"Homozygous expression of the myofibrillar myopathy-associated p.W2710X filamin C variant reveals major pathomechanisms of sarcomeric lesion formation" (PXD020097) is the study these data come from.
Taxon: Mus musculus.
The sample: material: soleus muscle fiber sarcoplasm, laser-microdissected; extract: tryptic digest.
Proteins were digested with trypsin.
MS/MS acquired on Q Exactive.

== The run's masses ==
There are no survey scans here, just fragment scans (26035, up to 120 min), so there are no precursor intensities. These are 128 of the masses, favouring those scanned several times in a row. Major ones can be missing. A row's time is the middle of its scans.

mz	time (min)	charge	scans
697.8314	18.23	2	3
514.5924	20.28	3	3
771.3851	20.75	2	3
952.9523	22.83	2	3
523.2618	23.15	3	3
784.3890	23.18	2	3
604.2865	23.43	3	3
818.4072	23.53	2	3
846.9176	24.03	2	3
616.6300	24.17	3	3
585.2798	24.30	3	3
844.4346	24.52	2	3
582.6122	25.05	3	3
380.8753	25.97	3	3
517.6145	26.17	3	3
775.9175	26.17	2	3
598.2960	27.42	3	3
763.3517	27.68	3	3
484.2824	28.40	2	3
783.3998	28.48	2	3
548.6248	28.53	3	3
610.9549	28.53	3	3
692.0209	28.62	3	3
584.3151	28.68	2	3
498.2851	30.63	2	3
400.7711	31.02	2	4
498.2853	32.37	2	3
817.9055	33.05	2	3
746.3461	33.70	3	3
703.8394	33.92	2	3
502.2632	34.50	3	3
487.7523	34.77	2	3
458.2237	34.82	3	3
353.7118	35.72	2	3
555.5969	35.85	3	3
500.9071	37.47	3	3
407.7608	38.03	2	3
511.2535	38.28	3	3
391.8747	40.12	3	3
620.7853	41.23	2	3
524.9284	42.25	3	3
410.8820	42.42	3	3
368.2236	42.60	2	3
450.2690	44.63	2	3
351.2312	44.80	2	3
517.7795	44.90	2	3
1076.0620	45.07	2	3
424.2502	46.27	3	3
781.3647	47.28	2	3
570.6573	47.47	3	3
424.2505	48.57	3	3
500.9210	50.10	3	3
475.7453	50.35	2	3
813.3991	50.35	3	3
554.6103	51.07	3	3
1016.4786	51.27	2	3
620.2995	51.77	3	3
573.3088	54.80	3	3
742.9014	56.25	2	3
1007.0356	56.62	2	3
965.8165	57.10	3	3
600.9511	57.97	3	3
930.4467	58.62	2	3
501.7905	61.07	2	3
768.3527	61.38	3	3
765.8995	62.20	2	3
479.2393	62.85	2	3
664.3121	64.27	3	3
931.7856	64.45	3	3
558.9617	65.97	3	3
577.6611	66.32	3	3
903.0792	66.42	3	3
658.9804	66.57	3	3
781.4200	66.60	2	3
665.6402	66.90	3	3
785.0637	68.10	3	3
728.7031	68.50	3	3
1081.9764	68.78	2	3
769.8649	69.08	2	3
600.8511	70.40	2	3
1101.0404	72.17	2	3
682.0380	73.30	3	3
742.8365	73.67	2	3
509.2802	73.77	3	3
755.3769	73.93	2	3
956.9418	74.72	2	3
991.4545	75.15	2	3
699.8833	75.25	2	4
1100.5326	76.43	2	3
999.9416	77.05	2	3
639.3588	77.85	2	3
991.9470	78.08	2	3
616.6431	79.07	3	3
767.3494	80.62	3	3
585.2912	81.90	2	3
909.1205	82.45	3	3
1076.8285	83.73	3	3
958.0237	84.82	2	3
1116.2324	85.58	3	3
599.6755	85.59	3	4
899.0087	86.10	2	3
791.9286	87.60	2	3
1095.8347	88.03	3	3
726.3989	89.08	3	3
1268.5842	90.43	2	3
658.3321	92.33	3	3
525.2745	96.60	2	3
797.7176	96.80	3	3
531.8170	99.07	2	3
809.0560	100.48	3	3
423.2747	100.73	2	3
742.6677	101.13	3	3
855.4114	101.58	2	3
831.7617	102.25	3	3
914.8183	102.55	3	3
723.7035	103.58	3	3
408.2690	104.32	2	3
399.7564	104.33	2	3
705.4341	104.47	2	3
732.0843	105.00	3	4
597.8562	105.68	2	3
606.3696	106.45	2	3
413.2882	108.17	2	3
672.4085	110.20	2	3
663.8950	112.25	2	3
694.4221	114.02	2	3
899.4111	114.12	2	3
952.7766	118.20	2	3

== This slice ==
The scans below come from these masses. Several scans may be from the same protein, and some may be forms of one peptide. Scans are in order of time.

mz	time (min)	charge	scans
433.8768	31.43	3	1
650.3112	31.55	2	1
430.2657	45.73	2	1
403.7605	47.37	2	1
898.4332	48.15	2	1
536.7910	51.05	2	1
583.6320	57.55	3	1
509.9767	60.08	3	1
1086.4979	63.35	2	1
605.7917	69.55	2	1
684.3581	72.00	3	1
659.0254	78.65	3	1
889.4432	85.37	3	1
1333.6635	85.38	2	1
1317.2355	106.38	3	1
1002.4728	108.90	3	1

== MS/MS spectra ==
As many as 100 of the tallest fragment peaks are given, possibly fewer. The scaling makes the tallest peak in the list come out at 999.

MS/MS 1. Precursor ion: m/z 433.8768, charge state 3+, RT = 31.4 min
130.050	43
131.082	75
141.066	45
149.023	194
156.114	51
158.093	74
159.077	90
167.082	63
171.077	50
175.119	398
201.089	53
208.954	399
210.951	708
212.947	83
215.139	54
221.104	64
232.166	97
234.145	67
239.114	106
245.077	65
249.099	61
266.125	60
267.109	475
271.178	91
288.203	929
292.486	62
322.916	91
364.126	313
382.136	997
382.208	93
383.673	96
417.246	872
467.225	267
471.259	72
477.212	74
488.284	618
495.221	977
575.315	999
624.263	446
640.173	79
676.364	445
Peak assignments: 175.119 -> y1 +R; 288.203 -> y2 +L; 417.246 -> y3 +E; 488.284 -> y4 +A; 575.315 -> y5 +S; 676.364 -> y6 +T; 267.109 -> b2 +HE; 382.136 -> b3 +D; 495.221 -> b4 +L; 624.263 -> b5 +E; 158.093 -> y1-NH3; 271.178 -> y2-NH3; 471.259 -> y4-NH3; 249.099 -> b2-H2O; 364.126 -> b3-H2O; 477.212 -> b4-H2O; 239.114 -> a2; 467.225 -> a4; 131.082 -> SA-CO internal; 141.066 -> SA-H2O internal; 159.077 -> SA internal; 201.089 -> AE internal; 245.077 -> ED internal
Best match: HEDLETSAELR
Estimated confidence: 99%
Alternative assignments: none
Source protein: Titin (Ttn, A2ASS6)

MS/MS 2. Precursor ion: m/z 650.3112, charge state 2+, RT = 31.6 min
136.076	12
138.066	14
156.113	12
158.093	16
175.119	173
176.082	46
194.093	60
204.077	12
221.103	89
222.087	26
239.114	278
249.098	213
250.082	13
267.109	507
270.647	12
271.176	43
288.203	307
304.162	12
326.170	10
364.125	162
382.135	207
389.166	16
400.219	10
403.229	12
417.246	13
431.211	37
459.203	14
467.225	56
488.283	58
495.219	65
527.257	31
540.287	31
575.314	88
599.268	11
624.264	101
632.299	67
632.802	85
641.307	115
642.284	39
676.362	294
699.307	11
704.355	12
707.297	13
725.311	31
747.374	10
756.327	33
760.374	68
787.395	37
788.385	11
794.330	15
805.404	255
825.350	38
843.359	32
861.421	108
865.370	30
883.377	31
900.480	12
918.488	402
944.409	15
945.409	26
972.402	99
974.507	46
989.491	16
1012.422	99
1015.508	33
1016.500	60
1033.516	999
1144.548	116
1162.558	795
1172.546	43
The same neutral mass as scan 1, in a different charge state and at about the same time. The peaks in common include that scan's b4, b5, y1, y2, y3, y4, y5 and y6.
Peak assignments: 175.119 -> y1 +R; 288.203 -> y2 +L; 417.246 -> y3 +E; 488.283 -> y4 +A; 575.314 -> y5 +S; 676.362 -> y6 +T; 805.404 -> y7 +E; 918.488 -> y8 +L; 1033.516 -> y9 +D; 1162.558 -> y10 +E; 267.109 -> b2 +HE; 382.135 -> b3 +D; 495.219 -> b4 +L; 624.264 -> b5 +E; 725.311 -> b6 +T; 883.377 -> b8 +SA; 1012.422 -> b9 +E; 158.093 -> y1-NH3; 271.176 -> y2-NH3; 400.219 -> y3-NH3; 787.395 -> y7-H2O; 788.385 -> y7-NH3; 900.480 -> y8-H2O; 1015.508 -> y9-H2O; 1144.548 -> y10-H2O; 249.098 -> b2-H2O; 364.125 -> b3-H2O; 707.297 -> b6-H2O; 794.330 -> b7-H2O; 865.370 -> b8-H2O; 239.114 -> a2; 467.225 -> a4; 641.307 -> prec-H2O^2; 389.166 -> ETSA internal; 431.211 -> LETS internal
Best match: HEDLETSAELR
Estimated confidence: 99%
Alternative assignments: none
Source protein: Titin (Ttn, A2ASS6)

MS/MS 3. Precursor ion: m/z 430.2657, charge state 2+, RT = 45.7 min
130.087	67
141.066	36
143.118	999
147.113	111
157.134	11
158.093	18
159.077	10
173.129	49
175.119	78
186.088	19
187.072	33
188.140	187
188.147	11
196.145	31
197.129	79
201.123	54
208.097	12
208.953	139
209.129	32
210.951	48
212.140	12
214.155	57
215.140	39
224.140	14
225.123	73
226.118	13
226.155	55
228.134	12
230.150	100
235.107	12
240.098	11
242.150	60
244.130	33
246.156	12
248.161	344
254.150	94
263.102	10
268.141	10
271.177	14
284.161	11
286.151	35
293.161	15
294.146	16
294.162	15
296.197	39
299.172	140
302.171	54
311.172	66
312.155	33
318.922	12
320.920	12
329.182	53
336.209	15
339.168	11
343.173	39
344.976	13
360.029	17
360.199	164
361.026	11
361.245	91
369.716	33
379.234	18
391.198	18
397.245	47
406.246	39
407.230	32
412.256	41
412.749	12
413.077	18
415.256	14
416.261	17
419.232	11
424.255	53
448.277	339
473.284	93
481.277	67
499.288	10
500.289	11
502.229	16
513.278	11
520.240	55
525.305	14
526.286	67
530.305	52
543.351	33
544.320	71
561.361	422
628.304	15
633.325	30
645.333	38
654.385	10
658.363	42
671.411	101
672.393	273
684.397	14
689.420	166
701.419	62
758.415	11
Peak assignments: 147.113 -> y1 +K; 248.161 -> y2 +T; 361.245 -> y3 +I; 448.277 -> y4 +S; 561.361 -> y5 +I; 689.420 -> y6 +Q; 299.172 -> b2 +[+57.0215]-IQ; 412.256 -> b3 +I; 499.288 -> b4 +S; 130.087 -> y1-NH3; 230.150 -> y2-H2O; 543.351 -> y5-H2O; 671.411 -> y6-H2O; 672.393 -> y6-NH3; 336.209 -> y6-H2O^2; 481.277 -> b4-H2O; 143.118 -> a1; 271.177 -> a2; 173.129 -> IS-CO internal; 197.129 -> IT-H2O internal; 201.123 -> IS internal; 214.155 -> QI-CO internal; 215.140 -> IT internal; 242.150 -> QI internal; 284.161 -> SIT-H2O internal; 302.171 -> SIT internal; 311.172 -> QIS-H2O internal; 329.182 -> QIS internal; 415.256 -> ISIT internal
Best match: [+57.0215]-IQISITK
Estimated confidence: 90%
Alternative assignments: none
Source protein: Titin (Ttn, A2ASS6)

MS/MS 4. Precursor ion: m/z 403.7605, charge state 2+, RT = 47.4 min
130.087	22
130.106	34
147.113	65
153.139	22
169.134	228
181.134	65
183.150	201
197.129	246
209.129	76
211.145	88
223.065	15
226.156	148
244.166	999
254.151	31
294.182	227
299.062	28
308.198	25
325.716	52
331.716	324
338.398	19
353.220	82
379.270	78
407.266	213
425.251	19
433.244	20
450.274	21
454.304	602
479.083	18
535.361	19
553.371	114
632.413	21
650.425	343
Peak assignments: 147.113 -> y1 +K; 244.166 -> y2 +P; 454.304 -> y4 +PI; 553.371 -> y5 +V; 650.425 -> y6 +P; 325.716 -> y6^2; 254.151 -> b2 +[+57.0215]-VP; 353.220 -> b3 +V; 450.274 -> b4 +P; 130.087 -> y1-NH3; 226.156 -> a2; 169.134 -> PV-CO internal; 183.150 -> PI-CO internal; 197.129 -> PV internal; 211.145 -> PI internal; 294.182 -> PVP internal; 308.198 -> PIP internal; 407.266 -> PVPI internal
Best match: [+57.0215]-VPVPIPK
Estimated confidence: 90%
Alternative assignments: none
Source protein: Titin (Ttn, A2ASS6)

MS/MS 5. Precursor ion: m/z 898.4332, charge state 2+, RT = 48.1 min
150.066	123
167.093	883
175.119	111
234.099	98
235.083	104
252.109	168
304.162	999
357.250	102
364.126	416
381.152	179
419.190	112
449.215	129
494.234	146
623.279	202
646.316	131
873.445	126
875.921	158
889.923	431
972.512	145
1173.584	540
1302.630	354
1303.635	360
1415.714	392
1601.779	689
Peak assignments: 175.119 -> y1 +R; 304.162 -> y2 +E; 419.190 -> y3 +D; 646.316 -> y5 +QV; 873.445 -> y7 +NL; 972.512 -> y8 +V; 1173.584 -> y10 +SN; 1302.630 -> y11 +E; 1415.714 -> y12 +I; 1601.779 -> y14 +GE; 252.109 -> b2 +[+57.0215]-HG; 381.152 -> b3 +E; 494.234 -> b4 +I; 623.279 -> b5 +E; 234.099 -> b2-H2O; 167.093 -> a1; 889.923 -> prec-NH3^2; 1303.635 -> y11 M+1
Best match: [+57.0215]-HGEIESNVNLQVDER
Estimated confidence: 80%
Alternative assignments: H[+57.0215]GEIESNVNLQVDER 5%
These differ only in where the modification sits.
Source protein: Titin (Ttn, A2ASS6)

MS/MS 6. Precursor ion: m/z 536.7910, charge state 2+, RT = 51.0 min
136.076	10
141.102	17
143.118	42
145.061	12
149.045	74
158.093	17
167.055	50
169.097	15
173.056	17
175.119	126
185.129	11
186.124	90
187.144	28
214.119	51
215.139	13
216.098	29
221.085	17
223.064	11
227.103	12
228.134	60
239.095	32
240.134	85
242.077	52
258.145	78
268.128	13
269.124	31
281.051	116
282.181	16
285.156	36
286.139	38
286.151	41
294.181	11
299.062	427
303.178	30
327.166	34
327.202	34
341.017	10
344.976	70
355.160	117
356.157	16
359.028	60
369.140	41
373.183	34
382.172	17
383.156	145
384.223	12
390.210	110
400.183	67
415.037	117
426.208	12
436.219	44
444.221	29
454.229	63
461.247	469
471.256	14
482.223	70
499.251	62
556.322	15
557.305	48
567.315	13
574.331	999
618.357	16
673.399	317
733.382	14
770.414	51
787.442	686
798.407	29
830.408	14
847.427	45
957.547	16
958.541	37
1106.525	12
Peak assignments: 175.119 -> y1 +R; 303.178 -> y2 +Q; 390.210 -> y3 +S; 461.247 -> y4 +A; 574.331 -> y5 +I; 673.399 -> y6 +V; 787.442 -> y7 +N; 957.547 -> y9 +GI; 173.056 -> b2 +N[+0.9840]G; 286.139 -> b3 +I; 400.183 -> b4 +N; 499.251 -> b5 +V; 158.093 -> y1-NH3; 286.151 -> y2-NH3; 373.183 -> y3-NH3; 444.221 -> y4-NH3; 556.322 -> y5-H2O; 557.305 -> y5-NH3; 268.128 -> b3-H2O; 382.172 -> b4-H2O; 383.156 -> b4-NH3; 482.223 -> b5-NH3; 145.061 -> a2; 258.145 -> a3; 471.256 -> a5; 185.129 -> IA internal; 186.124 -> NV-CO internal; 214.119 -> NV internal; 216.098 -> SQ internal; 228.134 -> IN internal; 285.156 -> GIN internal; 327.202 -> INV internal; 384.223 -> GINV internal
Best match: N[+0.9840]GINVIASQR
Estimated confidence: 99%
Alternative assignments: none
Source protein: Titin (Ttn, A2ASS6)

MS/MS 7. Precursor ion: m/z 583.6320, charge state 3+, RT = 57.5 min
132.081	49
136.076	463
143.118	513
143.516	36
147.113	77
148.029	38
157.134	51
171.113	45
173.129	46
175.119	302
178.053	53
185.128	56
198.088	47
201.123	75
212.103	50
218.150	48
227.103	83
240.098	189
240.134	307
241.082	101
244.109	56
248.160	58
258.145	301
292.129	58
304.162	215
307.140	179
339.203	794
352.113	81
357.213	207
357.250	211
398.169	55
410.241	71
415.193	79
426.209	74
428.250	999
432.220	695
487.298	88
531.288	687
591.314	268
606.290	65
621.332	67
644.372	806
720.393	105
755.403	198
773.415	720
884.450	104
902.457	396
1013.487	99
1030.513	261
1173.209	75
Peak assignments: 175.119 -> y1 +R; 304.162 -> y2 +E; 432.220 -> y3 +Q; 531.288 -> y4 +V; 644.372 -> y5 +L; 773.415 -> y6 +E; 902.457 -> y7 +E; 1030.513 -> y8 +Q; 171.113 -> b1 +[+57.0215]-I; 258.145 -> b2 +S; 357.213 -> b3 +V; 428.250 -> b4 +A; 591.314 -> b5 +Y; 415.193 -> y3-NH3; 755.403 -> y6-H2O; 884.450 -> y7-H2O; 1013.487 -> y8-NH3; 240.134 -> b2-H2O; 339.203 -> b3-H2O; 410.241 -> b4-H2O; 143.118 -> a1; 292.129 -> YQ internal; 136.076 -> imm Y
Best match: [+57.0215]-ISVAYQQEELVQER
Estimated confidence: 90%
Alternative assignments: none
Source protein: Titin (Ttn, A2ASS6)

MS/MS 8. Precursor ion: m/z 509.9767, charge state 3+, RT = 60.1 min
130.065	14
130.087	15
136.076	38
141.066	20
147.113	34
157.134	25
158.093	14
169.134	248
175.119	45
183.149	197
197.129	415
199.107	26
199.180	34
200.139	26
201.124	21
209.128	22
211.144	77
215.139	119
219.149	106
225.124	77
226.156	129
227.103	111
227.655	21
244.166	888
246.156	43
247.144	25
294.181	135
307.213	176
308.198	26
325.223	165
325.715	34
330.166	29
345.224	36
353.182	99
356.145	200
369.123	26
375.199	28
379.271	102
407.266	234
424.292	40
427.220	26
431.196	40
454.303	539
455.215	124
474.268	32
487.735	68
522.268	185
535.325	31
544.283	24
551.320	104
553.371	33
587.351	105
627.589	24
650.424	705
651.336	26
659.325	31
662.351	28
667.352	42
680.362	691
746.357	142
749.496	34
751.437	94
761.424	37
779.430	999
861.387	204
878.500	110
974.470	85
Compared with scan 4, this peptide measures about 721.40 Da heavier. The peaks in common include scan 4's y1, y2, y4, y5, y6 and y6^2.
Peak assignments: 147.113 -> y1 +K; 244.166 -> y2 +P; 454.303 -> y4 +PI; 227.655 -> y4^2; 553.371 -> y5 +V; 650.424 -> y6 +P; 325.715 -> y6^2; 749.496 -> y7 +V; 226.156 -> b2 +KP; 325.223 -> b3 +V; 551.320 -> b5 +PE; 680.362 -> b6 +E; 779.430 -> b7 +V; 878.500 -> b8 +V; 130.087 -> y1-NH3; 209.128 -> b2-NH3; 307.213 -> b3-H2O; 308.198 -> b3-NH3; 662.351 -> b6-H2O; 761.424 -> b7-H2O; 751.437 -> a7; 169.134 -> PV-CO internal; 183.149 -> PI-CO internal; 197.129 -> PV internal; 199.107 -> PE-CO internal; 211.144 -> PI internal; 227.103 -> PE internal; 294.181 -> PVP internal; 356.145 -> PEE internal; 407.266 -> PVPI internal; 455.215 -> VPEE internal; 651.336 -> PVPEEV internal
Best match: KPVPEEVVPVPIPK
Estimated confidence: 99%
Alternative assignments: none
Source protein: Titin (Ttn, A2ASS6)

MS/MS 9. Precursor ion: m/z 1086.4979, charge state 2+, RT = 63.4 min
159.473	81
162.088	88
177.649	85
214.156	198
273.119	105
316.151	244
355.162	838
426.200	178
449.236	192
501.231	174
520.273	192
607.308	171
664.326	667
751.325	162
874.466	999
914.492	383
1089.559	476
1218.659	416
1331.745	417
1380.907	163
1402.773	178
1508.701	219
Peak assignments: 449.236 -> y5; 520.273 -> y6 +A; 607.308 -> y7 +S; 664.326 -> y8 +G; 874.466 -> y10 +PI; 1089.559 -> y12 +TN; 1508.701 -> y16; 316.151 -> b3 +[+27.9949]-SLS; 501.231 -> b5 +GQ; 751.325 -> b7 +YS; 355.162 -> b4-H2O; 273.119 -> SGQ internal
Best match: [+27.9949]-SLSGQYSC[+57.0215]TATNPIGSASSGAK
Estimated confidence: 40%
Alternative assignments: something unlisted 60%
Source protein: Titin (Ttn, A2ASS6), if the peptide is right

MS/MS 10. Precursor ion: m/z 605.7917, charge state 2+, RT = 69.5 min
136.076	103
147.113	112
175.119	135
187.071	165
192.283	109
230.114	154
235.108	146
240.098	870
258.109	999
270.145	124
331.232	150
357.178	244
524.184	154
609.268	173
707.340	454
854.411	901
Peak assignments: 147.113 -> y1 +K; 331.232 -> y3 +IA; 707.340 -> y6 +TC[+57.0215]D; 854.411 -> y7 +F; 187.071 -> b2 +[+27.9949]-GT; 258.109 -> b3 +A; 357.178 -> b4 +V; 240.098 -> b3-H2O; 230.114 -> a3; 524.184 -> FTC[+57.0215]D internal
Best match: [+27.9949]-GTAVFTC[+57.0215]DIAK
Estimated confidence: 85%
Alternative assignments: something unlisted 15%
Source protein: Titin (Ttn, A2ASS6)

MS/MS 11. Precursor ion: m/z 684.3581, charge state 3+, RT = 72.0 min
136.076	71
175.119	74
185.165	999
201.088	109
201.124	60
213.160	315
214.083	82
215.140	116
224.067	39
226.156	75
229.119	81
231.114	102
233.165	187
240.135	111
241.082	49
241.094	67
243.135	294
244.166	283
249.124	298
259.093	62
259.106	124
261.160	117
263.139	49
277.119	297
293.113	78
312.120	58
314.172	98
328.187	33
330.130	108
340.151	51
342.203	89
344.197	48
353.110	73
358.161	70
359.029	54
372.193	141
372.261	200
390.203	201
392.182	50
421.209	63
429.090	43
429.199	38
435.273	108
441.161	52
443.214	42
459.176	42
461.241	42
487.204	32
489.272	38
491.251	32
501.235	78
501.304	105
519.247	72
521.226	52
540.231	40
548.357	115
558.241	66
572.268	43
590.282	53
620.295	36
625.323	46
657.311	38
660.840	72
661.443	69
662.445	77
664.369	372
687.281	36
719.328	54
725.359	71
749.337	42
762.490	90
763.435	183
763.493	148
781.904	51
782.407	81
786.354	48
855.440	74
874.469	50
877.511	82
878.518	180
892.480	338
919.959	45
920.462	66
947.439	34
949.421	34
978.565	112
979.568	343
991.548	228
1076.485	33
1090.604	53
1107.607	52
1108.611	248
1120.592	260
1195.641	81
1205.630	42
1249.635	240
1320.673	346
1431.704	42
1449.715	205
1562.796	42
Peak assignments: 244.166 -> y2 +PK; 372.261 -> y3 +K; 501.304 -> y4 +E; 664.369 -> y5 +Y; 763.435 -> y6 +V; 892.480 -> y7 +E; 991.548 -> y8 +V; 1120.592 -> y9 +E; 1249.635 -> y10 +E; 625.323 -> y10^2; 1320.673 -> y11 +A; 660.840 -> y11^2; 1449.715 -> y12 +E; 725.359 -> y12^2; 1562.796 -> y13 +L; 781.904 -> y13^2; 855.440 -> y14^2 +F; 919.959 -> y15^2 +E; 213.160 -> b2 +VI; 342.203 -> b3 +E; 489.272 -> b4 +F; 226.156 -> y2-H2O; 874.469 -> y7-H2O; 1431.704 -> y12-H2O; 185.165 -> a2; 201.088 -> EA internal; 201.124 -> EV-CO internal; 215.140 -> IE-CO internal; 229.119 -> EV internal; 233.165 -> FL-CO internal; 241.082 -> EE-H2O internal; 243.135 -> IE internal; 249.124 -> EF-CO internal; 259.093 -> EE internal; 259.106 -> EF-H2O internal; 261.160 -> FL internal; 263.139 -> VY internal; 277.119 -> EF internal; 293.113 -> YE internal; 312.120 -> EAE-H2O internal; 314.172 -> LEA internal; 328.187 -> VEV internal; 330.130 -> EAE internal; 340.151 -> EEV-H2O internal; 358.161 -> EEV internal; 372.193 -> IEF-H2O internal; 390.203 -> IEF internal; 392.182 -> EVY internal; 421.209 -> YEK internal; 429.199 -> AEEV internal; 443.214 -> LEAE internal; 459.176 -> EAEE internal; 461.241 -> FLEA internal; 487.204 -> EEVE internal; 491.251 -> VEVY internal; 519.247 -> EFLE internal; 521.226 -> EVYE internal; 136.076 -> imm Y; 782.407 -> y13^2 M+1; 920.462 -> y15^2 M+1
Best match: VIEFLEAEEVEVYEKPK
Estimated confidence: 99%
Alternative assignments: none
Source protein: Titin (Ttn, A2ASS6)

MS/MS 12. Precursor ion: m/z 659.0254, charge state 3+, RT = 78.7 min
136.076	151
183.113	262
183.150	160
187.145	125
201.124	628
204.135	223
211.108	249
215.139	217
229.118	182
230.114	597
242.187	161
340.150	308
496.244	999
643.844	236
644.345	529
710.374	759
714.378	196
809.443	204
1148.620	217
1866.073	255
Peak assignments: 204.135 -> y1 +K[+57.0215]; 496.244 -> y3 +YE; 710.374 -> y5 +TI; 809.443 -> y6 +V; 229.118 -> b2 +EV; 211.108 -> b2-H2O; 340.150 -> b3-H2O; 1148.620 -> b10-H2O; 201.124 -> a2; 187.145 -> TI-CO internal; 215.139 -> TI internal; 242.187 -> LK internal; 136.076 -> imm Y
Best match: EVELLKPIEDVTIYEK[+57.0215]
Estimated confidence: 25%
Alternative assignments: EVELLKPIEDVTIYE[+57.0215]K 10%; something unlisted 65%
These differ only in where the modification sits.
Source protein: Titin (Ttn, A2ASS6), if the peptide is right

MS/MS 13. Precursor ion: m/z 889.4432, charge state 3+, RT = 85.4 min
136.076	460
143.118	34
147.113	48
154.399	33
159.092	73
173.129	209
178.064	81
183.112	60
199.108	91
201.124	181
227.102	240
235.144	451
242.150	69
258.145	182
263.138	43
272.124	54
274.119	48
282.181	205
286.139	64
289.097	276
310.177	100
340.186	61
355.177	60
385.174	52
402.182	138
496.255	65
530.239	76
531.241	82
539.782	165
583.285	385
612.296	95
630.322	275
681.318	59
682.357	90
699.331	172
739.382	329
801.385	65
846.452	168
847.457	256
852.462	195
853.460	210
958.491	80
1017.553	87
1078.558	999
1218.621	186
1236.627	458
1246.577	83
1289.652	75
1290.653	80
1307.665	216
Peak assignments: 147.113 -> y1 +K; 310.177 -> y2 +Y; 496.255 -> y3 +W; 583.285 -> y4 +S; 682.357 -> y5 +V; 739.382 -> y6 +G; 852.462 -> y7 +I; 1078.558 -> y9 +PE; 539.782 -> y9^2; 1236.627 -> y11 +GT; 1307.665 -> y12 +A; 201.124 -> b2 +VT; 958.491 -> b10; 1246.577 -> b12 +C[+57.0215]Q; 1218.621 -> y11-H2O; 1289.652 -> y12-H2O; 183.112 -> b2-H2O; 282.181 -> b3-H2O; 612.296 -> b7-H2O; 699.331 -> b8-H2O; 173.129 -> a2; 199.108 -> TP internal; 227.102 -> PE internal; 242.150 -> LQ internal; 258.145 -> TVG internal; 272.124 -> VGD internal; 274.119 -> SW internal; 289.097 -> QC[+57.0215] internal; 340.186 -> PEI internal; 385.174 -> GTPE internal; 402.182 -> LQC[+57.0215] internal; 530.239 -> LQC[+57.0215]Q internal; 136.076 -> imm Y; 159.092 -> imm W; 853.460 -> y7 M+1; 1290.653 -> y12-H2O M+1
Best match: VTVGDSASLQC[+57.0215]QLAGTPEIGVSWYK
Estimated confidence: 99%
Alternative assignments: none
Source protein: Titin (Ttn, A2ASS6)

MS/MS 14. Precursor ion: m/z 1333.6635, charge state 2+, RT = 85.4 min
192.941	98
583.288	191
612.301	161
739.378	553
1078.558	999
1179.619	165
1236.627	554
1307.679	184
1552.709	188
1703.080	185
The same neutral mass as scan 13, at another charge and at about the same time. Recurring here: scan 13's y4, y6, y9 and y11.
Peak assignments: 583.288 -> y4; 739.378 -> y6 +GV; 1078.558 -> y9 +PEI; 1236.627 -> y11 +GT; 612.301 -> b7-H2O
Best match: VTVGDSASLQC[+57.0215]QLAGTPEIGVSWYK
Estimated confidence: 90%
Alternative assignments: none
Source protein: Titin (Ttn, A2ASS6)

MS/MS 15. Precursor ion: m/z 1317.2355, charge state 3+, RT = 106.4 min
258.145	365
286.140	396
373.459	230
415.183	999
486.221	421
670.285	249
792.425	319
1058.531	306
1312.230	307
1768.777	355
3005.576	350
Peak assignments: 792.425 -> y6; 1058.531 -> y8 +HE; 286.140 -> b2 +[+57.0215]-VE; 415.183 -> b3 +E; 486.221 -> b4 +A; 258.145 -> a2
Best match: [+57.0215]-VEEAFEEEEFHEVQEYFEEEEFHEVEEFIR
Estimated confidence: 40%
Alternative assignments: something unlisted 60%
Source protein: Titin (Ttn, A2ASS6), if the peptide is right

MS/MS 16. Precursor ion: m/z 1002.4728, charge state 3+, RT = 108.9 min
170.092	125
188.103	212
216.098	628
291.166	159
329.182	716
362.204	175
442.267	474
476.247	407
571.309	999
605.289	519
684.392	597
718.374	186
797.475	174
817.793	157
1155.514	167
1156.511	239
Peak assignments: 291.166 -> y3 +SGK; 362.204 -> y4 +A; 476.247 -> y5 +N; 605.289 -> y6 +E; 718.374 -> y7 +I; 1155.514 -> y10 +NC[+57.0215]Y; 216.098 -> b2 +[+57.0215]-SA; 329.182 -> b3 +I; 442.267 -> b4 +L; 571.309 -> b5 +E; 684.392 -> b6 +I; 797.475 -> b7 +L; 188.103 -> a2; 1156.511 -> y10 M+1
Best match: [+57.0215]-SAILEILSSTVEDSGQYNC[+57.0215]YIENASGK
Estimated confidence: 40%
Alternative assignments: something unlisted 60%
Source protein: Titin (Ttn, A2ASS6), if the peptide is right

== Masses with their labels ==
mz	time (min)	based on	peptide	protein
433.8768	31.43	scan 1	HEDLETSAELR	Ttn
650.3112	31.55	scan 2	HEDLETSAELR	Ttn
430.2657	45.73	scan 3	[+57.0215]-IQISITK	Ttn
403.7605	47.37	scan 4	[+57.0215]-VPVPIPK	Ttn
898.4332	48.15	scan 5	[+57.0215]-HGEIESNVNLQVDER (site uncertain)	Ttn
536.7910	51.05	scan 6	N[+0.9840]GINVIASQR	Ttn
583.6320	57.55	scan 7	[+57.0215]-ISVAYQQEELVQER	Ttn
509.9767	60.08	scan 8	KPVPEEVVPVPIPK	Ttn
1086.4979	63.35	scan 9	[+27.9949]-SLSGQYSC[+57.0215]TATNPIGSASSGAK (only a guess)	Ttn, if the peptide is right
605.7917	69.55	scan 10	[+27.9949]-GTAVFTC[+57.0215]DIAK	Ttn
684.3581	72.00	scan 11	VIEFLEAEEVEVYEKPK	Ttn
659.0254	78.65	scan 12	EVELLKPIEDVTIYEK[+57.0215] (only a guess)	Ttn, if the peptide is right
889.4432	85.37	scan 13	VTVGDSASLQC[+57.0215]QLAGTPEIGVSWYK	Ttn
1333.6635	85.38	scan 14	VTVGDSASLQC[+57.0215]QLAGTPEIGVSWYK	Ttn
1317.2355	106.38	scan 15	[+57.0215]-VEEAFEEEEFHEVQEYFEEEEFHEVEEFIR (only a guess)	Ttn, if the peptide is right
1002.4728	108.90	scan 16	[+57.0215]-SAILEILSSTVEDSGQYNC[+57.0215]YIENASGK (only a guess)	Ttn, if the peptide is right

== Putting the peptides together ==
- Scans 1, 2, 3, 4, 5, 6, 7, 8, 10, 11, 13 and 14: 10 peptides of Titin (Ttn, A2ASS6). These scans cover residues 8792-8801, 8860-8884, 9421-9435, 9706-9716, 10180-10193, 10724-10730, 11285-11298, 11355-11371 and 13110-13120 of its 35213 residues. Scans 9, 12, 15 and 16 may belong here too.